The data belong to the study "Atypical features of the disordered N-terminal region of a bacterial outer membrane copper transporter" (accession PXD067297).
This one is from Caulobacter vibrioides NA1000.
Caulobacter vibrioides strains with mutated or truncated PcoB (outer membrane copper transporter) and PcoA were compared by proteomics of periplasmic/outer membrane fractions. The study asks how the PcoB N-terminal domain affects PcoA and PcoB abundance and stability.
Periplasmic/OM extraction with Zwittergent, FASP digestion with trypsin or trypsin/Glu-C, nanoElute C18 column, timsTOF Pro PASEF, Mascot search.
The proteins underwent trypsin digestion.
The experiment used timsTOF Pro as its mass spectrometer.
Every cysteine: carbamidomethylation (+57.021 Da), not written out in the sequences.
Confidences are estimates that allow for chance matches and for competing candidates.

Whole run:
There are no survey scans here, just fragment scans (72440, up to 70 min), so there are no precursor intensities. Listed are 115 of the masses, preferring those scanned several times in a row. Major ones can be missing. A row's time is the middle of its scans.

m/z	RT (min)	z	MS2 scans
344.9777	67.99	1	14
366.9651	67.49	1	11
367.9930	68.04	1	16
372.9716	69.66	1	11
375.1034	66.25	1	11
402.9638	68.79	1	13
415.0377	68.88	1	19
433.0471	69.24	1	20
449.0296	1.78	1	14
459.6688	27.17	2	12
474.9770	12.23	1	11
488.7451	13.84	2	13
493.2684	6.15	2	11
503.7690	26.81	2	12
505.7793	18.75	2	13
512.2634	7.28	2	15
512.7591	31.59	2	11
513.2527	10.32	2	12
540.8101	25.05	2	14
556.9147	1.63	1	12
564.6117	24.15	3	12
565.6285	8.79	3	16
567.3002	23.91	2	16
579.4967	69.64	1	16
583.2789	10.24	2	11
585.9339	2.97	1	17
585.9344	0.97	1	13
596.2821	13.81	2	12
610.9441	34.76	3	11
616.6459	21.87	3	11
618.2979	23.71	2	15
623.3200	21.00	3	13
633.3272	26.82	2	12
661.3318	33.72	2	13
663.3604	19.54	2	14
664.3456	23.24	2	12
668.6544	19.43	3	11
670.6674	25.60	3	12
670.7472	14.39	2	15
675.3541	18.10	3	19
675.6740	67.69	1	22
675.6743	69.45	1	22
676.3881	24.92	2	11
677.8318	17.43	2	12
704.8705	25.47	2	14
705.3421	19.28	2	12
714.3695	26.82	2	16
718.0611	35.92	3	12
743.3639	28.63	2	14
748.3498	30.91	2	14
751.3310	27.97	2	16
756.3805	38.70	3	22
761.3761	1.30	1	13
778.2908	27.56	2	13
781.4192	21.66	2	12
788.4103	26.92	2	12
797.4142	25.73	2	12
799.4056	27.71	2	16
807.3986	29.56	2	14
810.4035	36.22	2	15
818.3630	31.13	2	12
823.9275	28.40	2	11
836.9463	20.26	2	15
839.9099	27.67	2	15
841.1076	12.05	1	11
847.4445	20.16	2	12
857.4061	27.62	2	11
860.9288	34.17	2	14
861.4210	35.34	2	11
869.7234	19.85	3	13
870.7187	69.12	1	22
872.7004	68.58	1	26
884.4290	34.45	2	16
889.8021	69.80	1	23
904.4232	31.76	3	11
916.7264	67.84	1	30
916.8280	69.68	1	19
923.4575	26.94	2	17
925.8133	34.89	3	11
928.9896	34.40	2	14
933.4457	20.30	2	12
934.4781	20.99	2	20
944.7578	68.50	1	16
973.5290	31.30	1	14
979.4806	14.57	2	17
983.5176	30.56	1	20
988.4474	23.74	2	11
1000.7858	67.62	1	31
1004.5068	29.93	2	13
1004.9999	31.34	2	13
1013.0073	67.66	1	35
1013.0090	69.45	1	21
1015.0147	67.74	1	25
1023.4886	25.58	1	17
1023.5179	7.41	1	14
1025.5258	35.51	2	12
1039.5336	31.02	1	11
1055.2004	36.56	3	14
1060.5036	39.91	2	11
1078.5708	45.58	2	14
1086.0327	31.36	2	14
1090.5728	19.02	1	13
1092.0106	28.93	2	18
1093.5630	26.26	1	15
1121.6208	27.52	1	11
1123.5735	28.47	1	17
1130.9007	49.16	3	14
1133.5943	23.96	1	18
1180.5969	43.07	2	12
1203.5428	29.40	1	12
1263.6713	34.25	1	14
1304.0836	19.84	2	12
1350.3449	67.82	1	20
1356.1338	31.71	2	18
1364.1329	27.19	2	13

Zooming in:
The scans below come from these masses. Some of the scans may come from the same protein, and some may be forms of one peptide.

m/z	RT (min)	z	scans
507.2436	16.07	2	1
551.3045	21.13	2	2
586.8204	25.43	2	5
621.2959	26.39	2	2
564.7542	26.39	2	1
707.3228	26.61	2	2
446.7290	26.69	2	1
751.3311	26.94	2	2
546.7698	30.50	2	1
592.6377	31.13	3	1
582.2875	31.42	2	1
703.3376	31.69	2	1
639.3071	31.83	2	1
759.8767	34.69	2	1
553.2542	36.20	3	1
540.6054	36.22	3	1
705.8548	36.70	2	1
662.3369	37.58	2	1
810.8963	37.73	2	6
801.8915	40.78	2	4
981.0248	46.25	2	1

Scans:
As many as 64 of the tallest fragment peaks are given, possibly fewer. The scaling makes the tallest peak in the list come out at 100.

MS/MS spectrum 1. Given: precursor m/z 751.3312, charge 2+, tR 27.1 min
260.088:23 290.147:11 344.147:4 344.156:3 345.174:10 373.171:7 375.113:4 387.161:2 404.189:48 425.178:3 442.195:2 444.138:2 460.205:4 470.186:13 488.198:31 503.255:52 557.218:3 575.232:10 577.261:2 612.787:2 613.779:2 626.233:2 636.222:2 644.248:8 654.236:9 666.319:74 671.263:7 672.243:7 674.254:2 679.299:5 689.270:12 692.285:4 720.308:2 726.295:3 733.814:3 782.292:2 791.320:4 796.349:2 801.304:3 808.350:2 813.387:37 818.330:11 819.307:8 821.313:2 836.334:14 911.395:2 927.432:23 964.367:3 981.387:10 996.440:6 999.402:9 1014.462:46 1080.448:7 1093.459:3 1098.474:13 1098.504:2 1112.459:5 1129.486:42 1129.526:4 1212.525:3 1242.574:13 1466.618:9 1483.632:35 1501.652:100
Suggested sequence: SGDLDSNFYVNN[+0.9840]R - secure, 98%
Annotation:
b3 260.09
y2 290.15
int(DLD) 344.15
a4 345.17
b4 373.17
y3-NH3 387.16
y3 404.19
int(NFY) 425.18
a5 460.21
b5-H2O 470.19
b5 488.20
y4 503.26
b6-H2O 557.22
b6 575.23
y10-H2O^2+ 612.79
y5 666.32
b7-H2O 671.26
b7-NH3 672.24
y11^2+ 679.30
b7 689.27
y6-NH3 796.35
a8 808.35
y6 813.39
b8-H2O 818.33
b8-NH3 819.31
b8 836.33
y7 927.43
b9-H2O 981.39
y8-H2O 996.44
b9 999.40
y8 1014.46
b10-H2O 1080.45
b10 1098.47
y9-NH3 1112.46
y9 1129.49
b11 1212.53
y10 1242.57
parent 1501.65

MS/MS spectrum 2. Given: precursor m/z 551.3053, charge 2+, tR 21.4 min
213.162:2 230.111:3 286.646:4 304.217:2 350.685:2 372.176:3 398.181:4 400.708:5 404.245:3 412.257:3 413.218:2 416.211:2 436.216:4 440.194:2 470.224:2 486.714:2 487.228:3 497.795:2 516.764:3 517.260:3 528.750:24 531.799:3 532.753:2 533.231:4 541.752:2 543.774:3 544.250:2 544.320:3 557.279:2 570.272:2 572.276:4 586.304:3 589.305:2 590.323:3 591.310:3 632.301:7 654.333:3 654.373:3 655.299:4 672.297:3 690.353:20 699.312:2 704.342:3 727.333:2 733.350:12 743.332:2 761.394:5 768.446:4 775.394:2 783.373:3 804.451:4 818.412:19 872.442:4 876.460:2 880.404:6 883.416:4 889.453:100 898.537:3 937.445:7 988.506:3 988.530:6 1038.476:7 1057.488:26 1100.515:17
Suggested sequence: IVAGATWGQAK - secure, 99%
Annotation:
b2 213.16
y5-NH3^2+ 286.65
y8-H2O^2+ 400.71
b5 412.26
y9-H2O^2+ 436.22
y5-NH3 572.28
y5 589.31
y6 690.35
y7 761.39
y8 818.41
y9-NH3 872.44
y9 889.45
y10 988.53

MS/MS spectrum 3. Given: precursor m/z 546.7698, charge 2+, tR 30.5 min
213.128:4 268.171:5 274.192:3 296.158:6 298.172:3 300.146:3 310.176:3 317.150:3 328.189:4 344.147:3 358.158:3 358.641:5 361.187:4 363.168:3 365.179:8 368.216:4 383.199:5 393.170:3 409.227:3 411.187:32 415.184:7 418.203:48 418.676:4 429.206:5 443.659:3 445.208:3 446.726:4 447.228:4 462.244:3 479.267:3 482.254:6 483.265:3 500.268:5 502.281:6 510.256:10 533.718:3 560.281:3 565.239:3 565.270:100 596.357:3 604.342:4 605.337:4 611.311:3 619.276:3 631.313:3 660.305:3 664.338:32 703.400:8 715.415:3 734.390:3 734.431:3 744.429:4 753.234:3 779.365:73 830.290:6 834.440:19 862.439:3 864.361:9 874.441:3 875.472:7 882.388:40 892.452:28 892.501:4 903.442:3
Suggested sequence: EAIDVFGEGR - secure, 99%
Annotation:
b3-H2O 296.16
y3 361.19
b4-H2O 411.19
y4 418.20
b4 429.21
y8^2+ 446.73
y8^2+ isotope 447.23
y9^2+ 482.25
b5-H2O 510.26
y5 565.27
y6 664.34
y7 779.37
y8-H2O 874.44
y8 892.45

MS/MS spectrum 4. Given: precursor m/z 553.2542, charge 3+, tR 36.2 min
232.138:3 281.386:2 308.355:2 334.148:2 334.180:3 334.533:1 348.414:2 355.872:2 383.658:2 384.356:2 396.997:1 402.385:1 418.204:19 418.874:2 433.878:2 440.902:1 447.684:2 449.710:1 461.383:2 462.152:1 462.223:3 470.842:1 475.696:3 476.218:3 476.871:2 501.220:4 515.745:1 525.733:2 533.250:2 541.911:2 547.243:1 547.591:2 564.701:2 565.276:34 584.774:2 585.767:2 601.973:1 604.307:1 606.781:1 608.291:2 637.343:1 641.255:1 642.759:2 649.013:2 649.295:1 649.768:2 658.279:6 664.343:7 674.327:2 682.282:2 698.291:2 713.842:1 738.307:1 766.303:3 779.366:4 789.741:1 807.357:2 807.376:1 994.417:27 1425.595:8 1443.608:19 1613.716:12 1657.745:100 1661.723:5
Compared with scan 3, this peptide measures about 565.22 Da heavier. Shared peaks include scan 3's y4, y5, y6 and y7. Moved by the same mass: that scan's b4 to 994.42 (b9 here).
Suggested sequence: TLQNAEAIDVFGEGR plus a calcium ion in place of two protons (+37.947 Da), site not determined - probable, 90%
Annotation:
y2 232.14
y4 418.20
parent-H2O^3+ 547.24
y5 565.28
y12-NH3^2+ 649.77
y12^2+ 658.28
y6 664.34
a7 738.31
b7 766.30
y7 779.37
b9 994.42
y13-H2O 1425.60
y13 1443.61
parent 1657.75

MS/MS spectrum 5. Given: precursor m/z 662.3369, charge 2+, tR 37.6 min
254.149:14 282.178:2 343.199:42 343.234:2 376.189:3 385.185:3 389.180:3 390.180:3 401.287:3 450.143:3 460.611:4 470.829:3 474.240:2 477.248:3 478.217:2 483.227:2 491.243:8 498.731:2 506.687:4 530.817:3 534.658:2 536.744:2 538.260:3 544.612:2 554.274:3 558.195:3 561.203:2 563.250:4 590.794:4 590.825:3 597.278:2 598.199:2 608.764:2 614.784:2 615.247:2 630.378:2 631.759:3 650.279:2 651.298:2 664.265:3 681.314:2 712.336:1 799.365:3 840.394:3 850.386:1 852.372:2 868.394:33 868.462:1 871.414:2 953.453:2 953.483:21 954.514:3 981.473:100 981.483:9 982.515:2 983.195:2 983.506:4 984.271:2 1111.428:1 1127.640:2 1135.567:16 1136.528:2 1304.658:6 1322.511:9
Suggested sequence: RDYQSFAIPGVA - favoured, 70% or anything else - outside chance, 30%
Annotation:
int(PGV) 254.15
y4 343.20
b6-H2O^2+ 390.18
b8^2+ 491.24
b4 563.25
b5 650.28
a7 840.39
b7-H2O 850.39
b7 868.39
a8 953.48
b8 981.48
b10 1135.57

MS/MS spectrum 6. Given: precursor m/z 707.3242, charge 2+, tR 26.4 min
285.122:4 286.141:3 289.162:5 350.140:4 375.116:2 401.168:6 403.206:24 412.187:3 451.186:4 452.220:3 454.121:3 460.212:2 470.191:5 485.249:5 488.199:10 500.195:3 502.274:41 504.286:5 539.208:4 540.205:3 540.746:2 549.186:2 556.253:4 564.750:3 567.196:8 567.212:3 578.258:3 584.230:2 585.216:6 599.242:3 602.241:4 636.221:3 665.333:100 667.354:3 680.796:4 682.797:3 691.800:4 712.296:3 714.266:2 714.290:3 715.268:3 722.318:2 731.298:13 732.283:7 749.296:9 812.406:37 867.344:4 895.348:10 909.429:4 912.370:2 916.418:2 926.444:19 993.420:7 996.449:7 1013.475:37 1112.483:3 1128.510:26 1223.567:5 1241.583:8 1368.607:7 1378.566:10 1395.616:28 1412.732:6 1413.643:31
Suggested sequence: GDLDSNFYVNNR - secure, 99%
Annotation:
b3 286.14
y2 289.16
b4 401.17
y3 403.21
b5-H2O 470.19
y4-NH3 485.25
b5 488.20
y4 502.27
y9-NH3^2+ 556.25
y9^2+ 564.75
b6-H2O 584.23
b6-NH3 585.22
b6 602.24
y5 665.33
b7-H2O 731.30
b7-NH3 732.28
b7 749.30
y6 812.41
b8-NH3 895.35
y7-NH3 909.43
b8 912.37
y7 926.44
b9-H2O 993.42
y8-NH3 996.45
y8 1013.48
y9 1128.51
y10-H2O 1223.57
y10 1241.58
parent 1413.64

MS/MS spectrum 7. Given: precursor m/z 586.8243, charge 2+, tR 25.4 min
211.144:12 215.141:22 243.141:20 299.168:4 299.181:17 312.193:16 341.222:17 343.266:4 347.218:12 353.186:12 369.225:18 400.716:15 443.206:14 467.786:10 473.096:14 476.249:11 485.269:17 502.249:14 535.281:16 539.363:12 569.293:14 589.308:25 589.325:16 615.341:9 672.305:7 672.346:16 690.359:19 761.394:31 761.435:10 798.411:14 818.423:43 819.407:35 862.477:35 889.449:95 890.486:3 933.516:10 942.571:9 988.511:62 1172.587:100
Against scan 2, this peptide measures about 71.04 Da heavier. Shared peaks include that scan's y5, y6, y7, y8, y9 and y10.
Suggested sequence: AIVAGATWGQAK - secure, 99%
Annotation:
int(WGQA) 443.21
y5 589.31
y6-H2O 672.35
y6 690.36
y7 761.39
y8 818.42
y9 889.45
y10 988.51

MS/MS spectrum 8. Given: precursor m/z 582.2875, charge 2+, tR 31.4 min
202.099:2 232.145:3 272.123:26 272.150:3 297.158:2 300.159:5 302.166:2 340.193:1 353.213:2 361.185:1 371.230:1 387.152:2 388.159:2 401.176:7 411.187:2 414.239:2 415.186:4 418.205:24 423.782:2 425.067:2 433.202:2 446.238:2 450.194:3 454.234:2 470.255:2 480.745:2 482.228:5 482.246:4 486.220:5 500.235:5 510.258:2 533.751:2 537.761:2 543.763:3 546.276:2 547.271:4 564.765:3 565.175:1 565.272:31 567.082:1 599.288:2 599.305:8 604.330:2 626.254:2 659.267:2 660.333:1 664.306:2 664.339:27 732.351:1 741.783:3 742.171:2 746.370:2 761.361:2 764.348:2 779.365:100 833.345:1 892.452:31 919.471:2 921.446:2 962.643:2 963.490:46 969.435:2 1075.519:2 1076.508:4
Relative to scan 3, the neutral mass is about 71.04 Da heavier. Shared peaks include that scan's y3, y4, y5, y6, y7, y8 and y9^2+. Shifted by that mass: that scan's b4 to 500.24 (b5 here).
Suggested sequence: AEAIDVFGEGR - secure, 99%
Annotation:
b3 272.12
y3 361.19
y4-NH3 401.18
y4 418.21
b5-H2O 482.23
y9^2+ 482.25
b5 500.24
y10-H2O^2+ 537.76
y5 565.27
b6 599.31
y6 664.34
b7 746.37
y7-H2O 761.36
y7 779.37
y8 892.45
y9 963.49
y10-NH3 1075.52

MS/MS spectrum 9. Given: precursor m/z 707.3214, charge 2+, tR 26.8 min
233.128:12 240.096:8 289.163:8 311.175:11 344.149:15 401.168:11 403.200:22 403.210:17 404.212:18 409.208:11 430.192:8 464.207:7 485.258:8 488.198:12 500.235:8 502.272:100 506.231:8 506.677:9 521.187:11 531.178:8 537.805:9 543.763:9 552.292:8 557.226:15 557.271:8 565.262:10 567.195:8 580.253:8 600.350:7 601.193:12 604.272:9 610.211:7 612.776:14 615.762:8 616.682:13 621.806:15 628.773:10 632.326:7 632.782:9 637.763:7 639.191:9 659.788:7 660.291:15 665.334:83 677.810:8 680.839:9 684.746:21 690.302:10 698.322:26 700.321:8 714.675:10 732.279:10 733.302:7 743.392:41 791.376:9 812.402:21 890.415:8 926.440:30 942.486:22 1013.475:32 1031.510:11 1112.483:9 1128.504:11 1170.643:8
The same precursor as scan 6 and at about the same time. Recurring here: scan 6's y2, y3, y4, y5, y6, y7, y8 and y9.
Suggested sequence: GDLDSNFYVNNR - secure, 99%
Annotation:
y2 289.16
b4 401.17
y3 403.20
int(LDSN) 430.19
b5 488.20
y4 502.27
y10-NH3^2+ 612.78
y5 665.33
parent-H2O^2+ 698.32
b7-NH3 732.28
y6 812.40
y7 926.44
y8 1013.48
y9 1128.50

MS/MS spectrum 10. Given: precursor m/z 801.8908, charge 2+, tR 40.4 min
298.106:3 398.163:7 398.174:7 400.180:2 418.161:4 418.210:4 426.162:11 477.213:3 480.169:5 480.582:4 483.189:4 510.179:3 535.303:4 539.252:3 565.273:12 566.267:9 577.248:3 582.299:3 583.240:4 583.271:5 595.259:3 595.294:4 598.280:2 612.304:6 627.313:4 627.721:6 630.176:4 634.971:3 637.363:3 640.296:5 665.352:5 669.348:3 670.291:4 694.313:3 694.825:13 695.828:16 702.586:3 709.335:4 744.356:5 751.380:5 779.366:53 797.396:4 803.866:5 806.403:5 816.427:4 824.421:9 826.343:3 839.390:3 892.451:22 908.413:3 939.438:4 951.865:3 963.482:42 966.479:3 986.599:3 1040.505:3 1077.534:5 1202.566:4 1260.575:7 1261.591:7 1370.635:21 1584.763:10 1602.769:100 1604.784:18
Relative to scan 4, this peptide measures about 54.97 Da lighter. Shared peaks include scan 4's y4, y5 and y7. Shifted by that mass: that scan's b9 to 939.44.
Suggested sequence: TLQN[-17.0265]AEAIDVFGEGR - favoured, 65% or TLQ[-17.0265]NAEAIDVFGEGR - outside chance, 5% or anything else - outside chance, 30%
Annotation, taking the likeliest candidate:
y4 418.21
int(QN[-17.0265]AE) 426.16
y5 565.27
y11^2+ 582.30
b6 640.30
b7-NH3 694.31
y13^2+ 694.83
y14^2+ 751.38
y7 779.37
b8-H2O 806.40
b8 824.42
y8 892.45
b9 939.44
y9 963.48
y12 1260.58
y13-H2O 1370.64
parent 1602.77

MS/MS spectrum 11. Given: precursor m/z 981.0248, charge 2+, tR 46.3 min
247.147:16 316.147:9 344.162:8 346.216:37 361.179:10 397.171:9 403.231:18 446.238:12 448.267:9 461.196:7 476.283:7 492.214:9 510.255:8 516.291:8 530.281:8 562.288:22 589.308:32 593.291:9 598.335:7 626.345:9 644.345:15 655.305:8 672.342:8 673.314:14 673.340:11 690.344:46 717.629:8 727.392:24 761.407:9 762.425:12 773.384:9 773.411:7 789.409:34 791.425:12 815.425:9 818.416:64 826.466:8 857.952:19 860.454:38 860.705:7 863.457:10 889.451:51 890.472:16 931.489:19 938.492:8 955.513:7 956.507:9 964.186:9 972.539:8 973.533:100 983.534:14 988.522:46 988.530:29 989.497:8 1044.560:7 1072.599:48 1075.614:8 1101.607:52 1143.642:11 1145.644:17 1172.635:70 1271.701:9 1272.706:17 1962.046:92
Against scan 7, this peptide measures about 788.40 Da heavier. Recurring here: that scan's y5, y7, y8, y9 and y10.
Suggested sequence: VFVTDQVAIVAGATWGQAK - secure, 99%
Annotation:
b2 247.15
b3 346.22
y4 403.23
b5 562.29
y5 589.31
b6-H2O 672.34
b6-NH3 673.31
y6-NH3 673.34
b6 690.34
y7 761.41
b7 789.41
y8 818.42
y17^2+ 857.95
b8 860.45
y9 889.45
y18^2+ 931.49
b9-H2O 955.51
b9-NH3 956.51
b9 973.53
y10 988.52
b10 1072.60
y11 1101.61
b11 1143.64
y12 1172.64
b13 1271.70

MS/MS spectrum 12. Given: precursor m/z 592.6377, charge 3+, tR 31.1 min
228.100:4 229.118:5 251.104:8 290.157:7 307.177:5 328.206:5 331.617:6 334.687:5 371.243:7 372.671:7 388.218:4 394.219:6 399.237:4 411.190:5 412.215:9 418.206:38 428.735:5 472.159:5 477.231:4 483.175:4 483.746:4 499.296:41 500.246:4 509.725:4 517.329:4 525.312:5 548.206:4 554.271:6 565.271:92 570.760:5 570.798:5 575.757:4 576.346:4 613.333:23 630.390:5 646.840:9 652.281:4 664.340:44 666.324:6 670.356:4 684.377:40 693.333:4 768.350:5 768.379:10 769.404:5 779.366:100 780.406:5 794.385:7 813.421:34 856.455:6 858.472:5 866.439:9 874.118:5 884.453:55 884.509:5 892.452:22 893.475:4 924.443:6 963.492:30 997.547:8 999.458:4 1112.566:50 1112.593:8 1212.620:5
Relative to scan 8, this peptide measures about 612.33 Da heavier. The peaks in common include scan 8's y4, y5, y6, y7, y8 and y9. Moved by the same mass: scan 8's b3 to 884.45 (b8 here), b5 to 1112.57 (b10 here).
Suggested sequence: RTLQNAEAIDVFGEGR - secure, 99%
Annotation:
int(ID) 229.12
b5^2+ 307.18
b3 371.24
y4 418.21
b4 499.30
y5 565.27
b5 613.33
y6 664.34
b6 684.38
y7 779.37
b7 813.42
b8-H2O 866.44
b8 884.45
y8 892.45
y9 963.49
b9 997.55
b10 1112.57

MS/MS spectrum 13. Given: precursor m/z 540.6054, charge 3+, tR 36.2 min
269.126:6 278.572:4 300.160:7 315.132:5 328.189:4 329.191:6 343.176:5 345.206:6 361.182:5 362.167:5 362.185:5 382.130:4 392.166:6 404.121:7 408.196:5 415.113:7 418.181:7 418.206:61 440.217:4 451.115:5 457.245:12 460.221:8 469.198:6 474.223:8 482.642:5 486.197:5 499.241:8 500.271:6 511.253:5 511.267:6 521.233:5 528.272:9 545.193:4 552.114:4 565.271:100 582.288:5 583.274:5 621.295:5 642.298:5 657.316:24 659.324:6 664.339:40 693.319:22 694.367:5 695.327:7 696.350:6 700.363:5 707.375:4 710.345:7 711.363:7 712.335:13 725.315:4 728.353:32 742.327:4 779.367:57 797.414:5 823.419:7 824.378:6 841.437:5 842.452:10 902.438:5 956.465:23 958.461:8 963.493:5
Relative to scan 4, the neutral mass is about 37.95 Da lighter. Recurring here: scan 4's y4, y5, y6 and y7. Moved by the same mass: that scan's b7 to 728.35, b9 to 956.47.
Suggested sequence: TLQNAEAIDVFGEGR - secure, 99%
Annotation:
int(NAE) 315.13
y3-H2O 343.18
y3 361.18
y4 418.21
b4-NH3 440.22
b4 457.25
b5-NH3 511.25
b5 528.27
y5 565.27
y11^2+ 582.29
b6 657.32
y6 664.34
a7 700.36
b7-H2O 710.35
b7 728.35
y7 779.37
b8-H2O 823.42
b8 841.44
b9 956.47
y9 963.49

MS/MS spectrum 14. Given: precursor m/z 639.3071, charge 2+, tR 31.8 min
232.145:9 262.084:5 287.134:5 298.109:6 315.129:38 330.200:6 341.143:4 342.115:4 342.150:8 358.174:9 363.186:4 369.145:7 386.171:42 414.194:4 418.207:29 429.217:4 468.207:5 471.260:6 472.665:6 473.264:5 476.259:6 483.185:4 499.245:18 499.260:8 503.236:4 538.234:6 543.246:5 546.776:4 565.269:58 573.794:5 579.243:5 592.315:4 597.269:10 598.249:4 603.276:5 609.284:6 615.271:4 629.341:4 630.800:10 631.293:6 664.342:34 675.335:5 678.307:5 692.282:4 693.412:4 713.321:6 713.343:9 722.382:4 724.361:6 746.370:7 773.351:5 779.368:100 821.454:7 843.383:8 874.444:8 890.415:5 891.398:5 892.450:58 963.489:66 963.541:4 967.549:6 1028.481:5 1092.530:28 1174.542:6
Against scan 8, this peptide measures about 114.04 Da heavier. Shared peaks include scan 8's y4, y5, y6, y7, y8 and y9. Moved by the same mass: scan 8's b3 to 386.17 (b4 here), b6 to 713.34 (b7 here).
Suggested sequence: NAEAIDVFGEGR - secure, 99%
Annotation:
a3 287.13
b3-NH3 298.11
b3 315.13
a4 358.17
b4-NH3 369.15
b4 386.17
y4 418.21
b5 499.25
y10^2+ 546.78
y5 565.27
parent-NH3^2+ 630.80
y6 664.34
b7 713.34
y7 779.37
b8-NH3 843.38
y8-H2O 874.44
y8 892.45
y9 963.49
b10-H2O 1028.48
y10 1092.53

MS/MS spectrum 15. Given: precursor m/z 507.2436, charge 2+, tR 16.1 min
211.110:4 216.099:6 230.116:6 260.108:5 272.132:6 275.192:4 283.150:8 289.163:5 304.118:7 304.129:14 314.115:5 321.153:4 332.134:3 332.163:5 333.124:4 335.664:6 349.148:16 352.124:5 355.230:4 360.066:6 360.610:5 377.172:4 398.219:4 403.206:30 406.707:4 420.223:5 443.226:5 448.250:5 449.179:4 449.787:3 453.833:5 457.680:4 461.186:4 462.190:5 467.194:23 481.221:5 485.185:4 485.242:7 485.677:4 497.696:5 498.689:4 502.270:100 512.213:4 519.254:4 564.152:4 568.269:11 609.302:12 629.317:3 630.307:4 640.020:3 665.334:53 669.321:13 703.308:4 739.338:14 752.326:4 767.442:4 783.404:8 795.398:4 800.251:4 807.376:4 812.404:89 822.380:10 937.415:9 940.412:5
Against scan 9, the neutral mass is about 400.16 Da lighter. Shared peaks include scan 9's y2, y3, y4, y5 and y6.
Suggested sequence: SNFYVNNR - secure, 99%
Annotation:
y2-NH3 272.13
y2 289.16
a3 321.15
b3 349.15
y3 403.21
y6^2+ 406.71
y4-NH3 485.24
y4 502.27
b4 512.21
y5 665.33
y6 812.40

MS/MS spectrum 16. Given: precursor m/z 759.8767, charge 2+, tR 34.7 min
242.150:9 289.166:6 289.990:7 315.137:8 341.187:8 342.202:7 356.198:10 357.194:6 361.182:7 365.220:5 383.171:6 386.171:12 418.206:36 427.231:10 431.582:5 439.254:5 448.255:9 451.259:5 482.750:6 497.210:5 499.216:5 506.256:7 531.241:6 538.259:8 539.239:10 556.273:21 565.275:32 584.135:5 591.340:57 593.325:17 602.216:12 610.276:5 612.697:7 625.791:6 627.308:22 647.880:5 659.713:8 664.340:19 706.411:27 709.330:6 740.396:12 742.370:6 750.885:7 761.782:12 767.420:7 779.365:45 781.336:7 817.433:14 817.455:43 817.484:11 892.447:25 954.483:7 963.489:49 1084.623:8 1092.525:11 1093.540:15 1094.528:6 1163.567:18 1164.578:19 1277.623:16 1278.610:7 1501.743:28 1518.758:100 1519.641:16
Compared with scan 13, this peptide measures about 101.06 Da lighter. Recurring here: scan 13's y3, y4, y5, y6, y7 and y9. Shifted by that mass: that scan's b4 to 356.20 (b3 here), b6 to 556.27 (b5 here), b7 to 627.31 (b6 here), b8 to 740.40 (b7 here).
Suggested sequence: LQNAEAIDVFGEGR - secure, 99%
Annotation:
b2 242.15
b3 356.20
y3 361.18
y4 418.21
b4 427.23
b5-H2O 538.26
b5-NH3 539.24
b5 556.27
y5 565.28
b6-NH3 610.28
b6 627.31
y6 664.34
b7 740.40
parent-H2O^2+ 750.89
y7 779.37
y8 892.45
b9 954.48
y9 963.49
y10 1092.53
y11 1163.57
y11 isotope 1164.58
y12 1277.62
parent 1518.76

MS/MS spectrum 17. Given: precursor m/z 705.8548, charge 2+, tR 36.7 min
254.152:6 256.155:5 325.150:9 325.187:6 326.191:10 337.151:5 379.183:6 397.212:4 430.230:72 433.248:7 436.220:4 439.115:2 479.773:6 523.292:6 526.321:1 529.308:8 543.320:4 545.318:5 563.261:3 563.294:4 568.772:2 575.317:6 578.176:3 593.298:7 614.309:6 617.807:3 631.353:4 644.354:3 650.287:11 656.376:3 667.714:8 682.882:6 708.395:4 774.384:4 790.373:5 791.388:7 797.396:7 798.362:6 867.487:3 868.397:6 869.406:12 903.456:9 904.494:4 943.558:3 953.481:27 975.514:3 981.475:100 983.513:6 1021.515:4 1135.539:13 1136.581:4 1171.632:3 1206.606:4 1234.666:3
Suggested sequence: RDYQSFAIPGVAS - secure, 99%
Annotation:
int(PGV) 254.15
int(PGVA) 325.19
y5 430.23
y6 543.32
b4 563.26
b11^2+ 617.81
b5 650.29
b7 868.40
a8 953.48
b8 981.48
b10 1135.54

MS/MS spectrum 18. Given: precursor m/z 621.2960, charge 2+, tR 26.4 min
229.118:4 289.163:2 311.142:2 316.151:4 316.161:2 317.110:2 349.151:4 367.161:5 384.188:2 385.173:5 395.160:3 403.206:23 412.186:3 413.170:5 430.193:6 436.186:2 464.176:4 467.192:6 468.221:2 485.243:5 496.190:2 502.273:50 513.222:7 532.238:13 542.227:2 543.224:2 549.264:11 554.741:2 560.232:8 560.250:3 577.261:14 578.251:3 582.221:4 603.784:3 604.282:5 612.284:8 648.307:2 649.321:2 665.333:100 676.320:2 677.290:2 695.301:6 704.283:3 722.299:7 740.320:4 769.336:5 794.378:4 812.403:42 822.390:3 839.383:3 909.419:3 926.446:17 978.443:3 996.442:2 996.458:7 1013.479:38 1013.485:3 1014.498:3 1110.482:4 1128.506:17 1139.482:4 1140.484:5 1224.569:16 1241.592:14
Relative to scan 9, this peptide measures about 172.05 Da lighter. Recurring here: that scan's y2, y3, y4, y5, y6, y7, y8 and y9. Shifted by that mass: that scan's b4 to 229.12 (b2 here), b5 to 316.15 (b3 here).
Suggested sequence: LDSNFYVNNR - secure, 99%
Annotation:
b2 229.12
y2 289.16
b3 316.15
int(DSN) 317.11
int(SNF) 349.15
y3 403.21
b4-H2O 412.19
b4-NH3 413.17
b4 430.19
int(DSNF) 464.18
y4-NH3 485.24
y4 502.27
a5 549.26
b5-NH3 560.23
b5 577.26
y5-NH3 648.31
y5 665.33
b6 740.32
y6 812.40
y7-NH3 909.42
y7 926.45
y8-NH3 996.46
y8 1013.48
y9 1128.51
parent 1241.59

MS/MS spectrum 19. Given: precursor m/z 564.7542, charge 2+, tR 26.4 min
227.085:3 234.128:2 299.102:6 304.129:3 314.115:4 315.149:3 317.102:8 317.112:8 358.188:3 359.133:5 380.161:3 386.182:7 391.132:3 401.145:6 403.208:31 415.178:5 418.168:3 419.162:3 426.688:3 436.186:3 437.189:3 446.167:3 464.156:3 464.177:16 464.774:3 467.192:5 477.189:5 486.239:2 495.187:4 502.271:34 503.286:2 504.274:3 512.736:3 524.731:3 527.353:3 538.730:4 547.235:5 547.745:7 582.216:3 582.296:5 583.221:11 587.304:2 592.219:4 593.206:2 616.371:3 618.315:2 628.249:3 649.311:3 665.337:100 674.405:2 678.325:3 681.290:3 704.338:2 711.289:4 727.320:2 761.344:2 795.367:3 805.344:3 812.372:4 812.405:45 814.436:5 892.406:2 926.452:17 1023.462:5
Compared with scan 18, this peptide measures about 113.08 Da lighter. Shared peaks include that scan's y3, y4, y5, y6 and y7. Shifted by that mass: that scan's b4 to 317.11 (b3 here), b5 to 464.18 (b4 here).
Suggested sequence: DSNFYVNNR - secure, 99%
Annotation:
b3-H2O 299.10
b3 317.11
y3-NH3 386.18
y3 403.21
a4 436.19
b4-H2O 446.17
b4 464.18
y4 502.27
y5 665.34
y6-NH3 795.37
y6 812.41
y7 926.45

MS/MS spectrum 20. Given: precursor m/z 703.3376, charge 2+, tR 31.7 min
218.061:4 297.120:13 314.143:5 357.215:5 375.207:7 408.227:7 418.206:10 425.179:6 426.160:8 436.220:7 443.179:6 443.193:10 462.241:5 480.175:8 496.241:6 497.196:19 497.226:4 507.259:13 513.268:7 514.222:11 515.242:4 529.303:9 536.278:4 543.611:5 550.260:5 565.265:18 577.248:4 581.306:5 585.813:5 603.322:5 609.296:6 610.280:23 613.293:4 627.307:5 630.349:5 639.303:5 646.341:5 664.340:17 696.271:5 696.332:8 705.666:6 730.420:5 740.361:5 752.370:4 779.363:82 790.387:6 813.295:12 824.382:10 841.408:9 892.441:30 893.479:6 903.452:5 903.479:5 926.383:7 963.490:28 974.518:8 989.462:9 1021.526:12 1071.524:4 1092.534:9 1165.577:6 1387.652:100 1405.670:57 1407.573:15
Compared with scan 16, the neutral mass is about 113.08 Da lighter. Recurring here: scan 16's y4, y5, y6, y7, y8, y9 and y10. Moved by the same mass: scan 16's b5 to 443.19 (b4 here), b6 to 514.22 (b5 here), b7 to 627.31 (b6 here), b9 to 841.41 (b8 here).
Suggested sequence: QNAEAIDVFGEGR - secure, 99%
Annotation:
b3-NH3 297.12
b3 314.14
y4 418.21
b4-H2O 425.18
b4-NH3 426.16
b4 443.19
b5-NH3 497.20
b5 514.22
y5 565.27
b6-H2O 609.30
b6-NH3 610.28
b6 627.31
y12^2+ 639.30
y6-H2O 646.34
y6 664.34
y7 779.36
b8-NH3 824.38
b8 841.41
y8 892.44
y9 963.49
y10 1092.53
parent 1405.67

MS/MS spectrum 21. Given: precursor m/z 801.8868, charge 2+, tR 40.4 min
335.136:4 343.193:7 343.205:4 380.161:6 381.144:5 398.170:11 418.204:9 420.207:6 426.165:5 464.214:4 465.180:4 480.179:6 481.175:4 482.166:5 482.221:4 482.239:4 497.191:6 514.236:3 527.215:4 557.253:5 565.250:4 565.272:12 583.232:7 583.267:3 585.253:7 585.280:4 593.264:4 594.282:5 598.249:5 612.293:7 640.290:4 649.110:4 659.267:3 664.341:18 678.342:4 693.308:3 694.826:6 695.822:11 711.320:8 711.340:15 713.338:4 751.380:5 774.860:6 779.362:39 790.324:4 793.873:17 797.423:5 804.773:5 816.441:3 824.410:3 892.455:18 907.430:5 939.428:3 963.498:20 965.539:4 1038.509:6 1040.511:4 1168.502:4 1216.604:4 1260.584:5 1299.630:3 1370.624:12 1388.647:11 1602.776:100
Against scan 13, the neutral mass is about 17.04 Da lighter. Shared peaks include scan 13's y4, y5, y6, y7 and y9. Moved by the same mass: that scan's b6 to 640.29, b8 to 824.41, b9 to 939.43.
Suggested sequence: TLQN[-17.0265]AEAIDVFGEGR - favoured, 70% or anything else - outside chance, 30%
Annotation:
b3 343.19
y4 418.20
int(QN[-17.0265]AE) 426.17
y9^2+ 482.24
y5 565.27
a6 612.29
b6 640.29
y6 664.34
b7-H2O 693.31
y13^2+ 694.83
b7 711.34
y14^2+ 751.38
y7 779.36
b8 824.41
y8 892.46
b9 939.43
y9 963.50
b10 1038.51
y12 1260.58
y13-H2O 1370.62
y13 1388.65
parent 1602.78

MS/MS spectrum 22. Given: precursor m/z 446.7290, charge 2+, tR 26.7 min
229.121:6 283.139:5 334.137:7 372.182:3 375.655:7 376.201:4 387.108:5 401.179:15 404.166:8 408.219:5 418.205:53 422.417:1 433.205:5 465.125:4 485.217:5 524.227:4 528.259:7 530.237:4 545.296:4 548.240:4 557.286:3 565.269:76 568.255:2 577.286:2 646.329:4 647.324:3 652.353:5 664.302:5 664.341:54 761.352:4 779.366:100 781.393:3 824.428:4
Compared with scan 3, the neutral mass is about 200.08 Da lighter. The peaks in common include that scan's y4, y5, y6 and y7. Shifted by that mass: scan 3's b4 to 229.12 (b2 here).
Suggested sequence: IDVFGEGR - secure, 99%
Annotation:
b2 229.12
y5^2+ 283.14
int(FGE) 334.14
y4-NH3 401.18
y4 418.21
int(VFGE) 433.21
y5-NH3 548.24
y5 565.27
y6-H2O 646.33
y6-NH3 647.32
y6 664.34
y7-H2O 761.35
y7 779.37

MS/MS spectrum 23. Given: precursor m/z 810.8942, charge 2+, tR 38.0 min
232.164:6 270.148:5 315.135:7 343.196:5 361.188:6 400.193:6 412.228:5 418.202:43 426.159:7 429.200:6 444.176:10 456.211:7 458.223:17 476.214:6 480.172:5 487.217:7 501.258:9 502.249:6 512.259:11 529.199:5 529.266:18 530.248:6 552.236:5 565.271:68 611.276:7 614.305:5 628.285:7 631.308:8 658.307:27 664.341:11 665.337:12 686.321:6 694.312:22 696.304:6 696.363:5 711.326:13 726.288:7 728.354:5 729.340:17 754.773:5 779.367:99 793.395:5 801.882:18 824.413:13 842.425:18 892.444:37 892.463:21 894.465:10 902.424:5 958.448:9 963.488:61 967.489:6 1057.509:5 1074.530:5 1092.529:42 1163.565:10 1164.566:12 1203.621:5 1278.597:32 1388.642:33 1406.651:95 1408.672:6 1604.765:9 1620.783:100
Relative to scan 13, this peptide measures about 0.98 Da heavier. The peaks in common include scan 13's y4, y5, y6, y7 and y9. Shifted by that mass: scan 13's b4 to 458.22, b6 to 658.31, b7 to 729.34, b8 to 842.43.
Suggested sequence: TLQN[+0.9840]AEAIDVFGEGR - secure, 99%
Annotation:
b3 343.20
y4-H2O 400.19
y4 418.20
int(EAID) 429.20
b4 458.22
b5 529.27
y5 565.27
b6 658.31
y6 664.34
b7-H2O 711.33
b7 729.34
y7 779.37
parent-H2O^2+ 801.88
b8-H2O 824.41
b8 842.43
y8 892.44
y9 963.49
y10-H2O 1074.53
y10 1092.53
y11 1163.57
y11 isotope 1164.57
y12 1278.60
y13-H2O 1388.64
y13 1406.65
parent 1620.78

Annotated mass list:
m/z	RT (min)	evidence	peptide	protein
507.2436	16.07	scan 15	SNFYVNNR	TonB dependent receptor (A0A0H3CDK2)
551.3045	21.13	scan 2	IVAGATWGQAK	TonB dependent receptor (A0A0H3CDK2)
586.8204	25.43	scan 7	AIVAGATWGQAK	TonB dependent receptor (A0A0H3CDK2)
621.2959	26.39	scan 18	LDSNFYVNNR	TonB dependent receptor (A0A0H3CDK2)
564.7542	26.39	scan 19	DSNFYVNNR	TonB dependent receptor (A0A0H3CDK2)
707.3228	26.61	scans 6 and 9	GDLDSNFYVNNR	TonB dependent receptor (A0A0H3CDK2)
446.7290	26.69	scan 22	IDVFGEGR	TonB dependent receptor (A0A0H3CDK2)
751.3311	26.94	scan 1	SGDLDSNFYVNN[+0.9840]R	TonB dependent receptor (A0A0H3CDK2)
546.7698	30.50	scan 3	EAIDVFGEGR	TonB dependent receptor (A0A0H3CDK2)
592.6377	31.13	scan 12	RTLQNAEAIDVFGEGR	TonB dependent receptor (A0A0H3CDK2)
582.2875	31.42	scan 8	AEAIDVFGEGR	TonB dependent receptor (A0A0H3CDK2)
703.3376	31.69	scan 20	QNAEAIDVFGEGR	TonB dependent receptor (A0A0H3CDK2)
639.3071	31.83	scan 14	NAEAIDVFGEGR	TonB dependent receptor (A0A0H3CDK2)
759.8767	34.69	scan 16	LQNAEAIDVFGEGR	TonB dependent receptor (A0A0H3CDK2)
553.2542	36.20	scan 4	TLQNAEAIDVFGEGR plus a calcium ion in place of two protons (+37.947 Da), site not determined	TonB dependent receptor (A0A0H3CDK2)
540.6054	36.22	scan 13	TLQNAEAIDVFGEGR	TonB dependent receptor (A0A0H3CDK2)
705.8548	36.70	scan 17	RDYQSFAIPGVAS	TonB dependent receptor (A0A0H3CDK2)
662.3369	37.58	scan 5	RDYQSFAIPGVA (uncertain)	TonB dependent receptor (A0A0H3CDK2), if the peptide is right
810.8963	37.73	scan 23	TLQN[+0.9840]AEAIDVFGEGR	TonB dependent receptor (A0A0H3CDK2)
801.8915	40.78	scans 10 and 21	TLQN[-17.0265]AEAIDVFGEGR (uncertain)	TonB dependent receptor (A0A0H3CDK2), if the peptide is right
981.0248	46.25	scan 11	VFVTDQVAIVAGATWGQAK	TonB dependent receptor (A0A0H3CDK2)

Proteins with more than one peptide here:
- Scans 1, 2, 3, 4, 6, 7, 8, 9, 11, 12, 13, 14, 15, 16, 17, 18, 19, 20, 22 and 23: 17 peptides of TonB dependent receptor (CCNA_03615, A0A0H3CDK2). These scans cover residues 361-373 and 382-429 of its 686 residues. Scans 5, 10 and 21 may belong here too.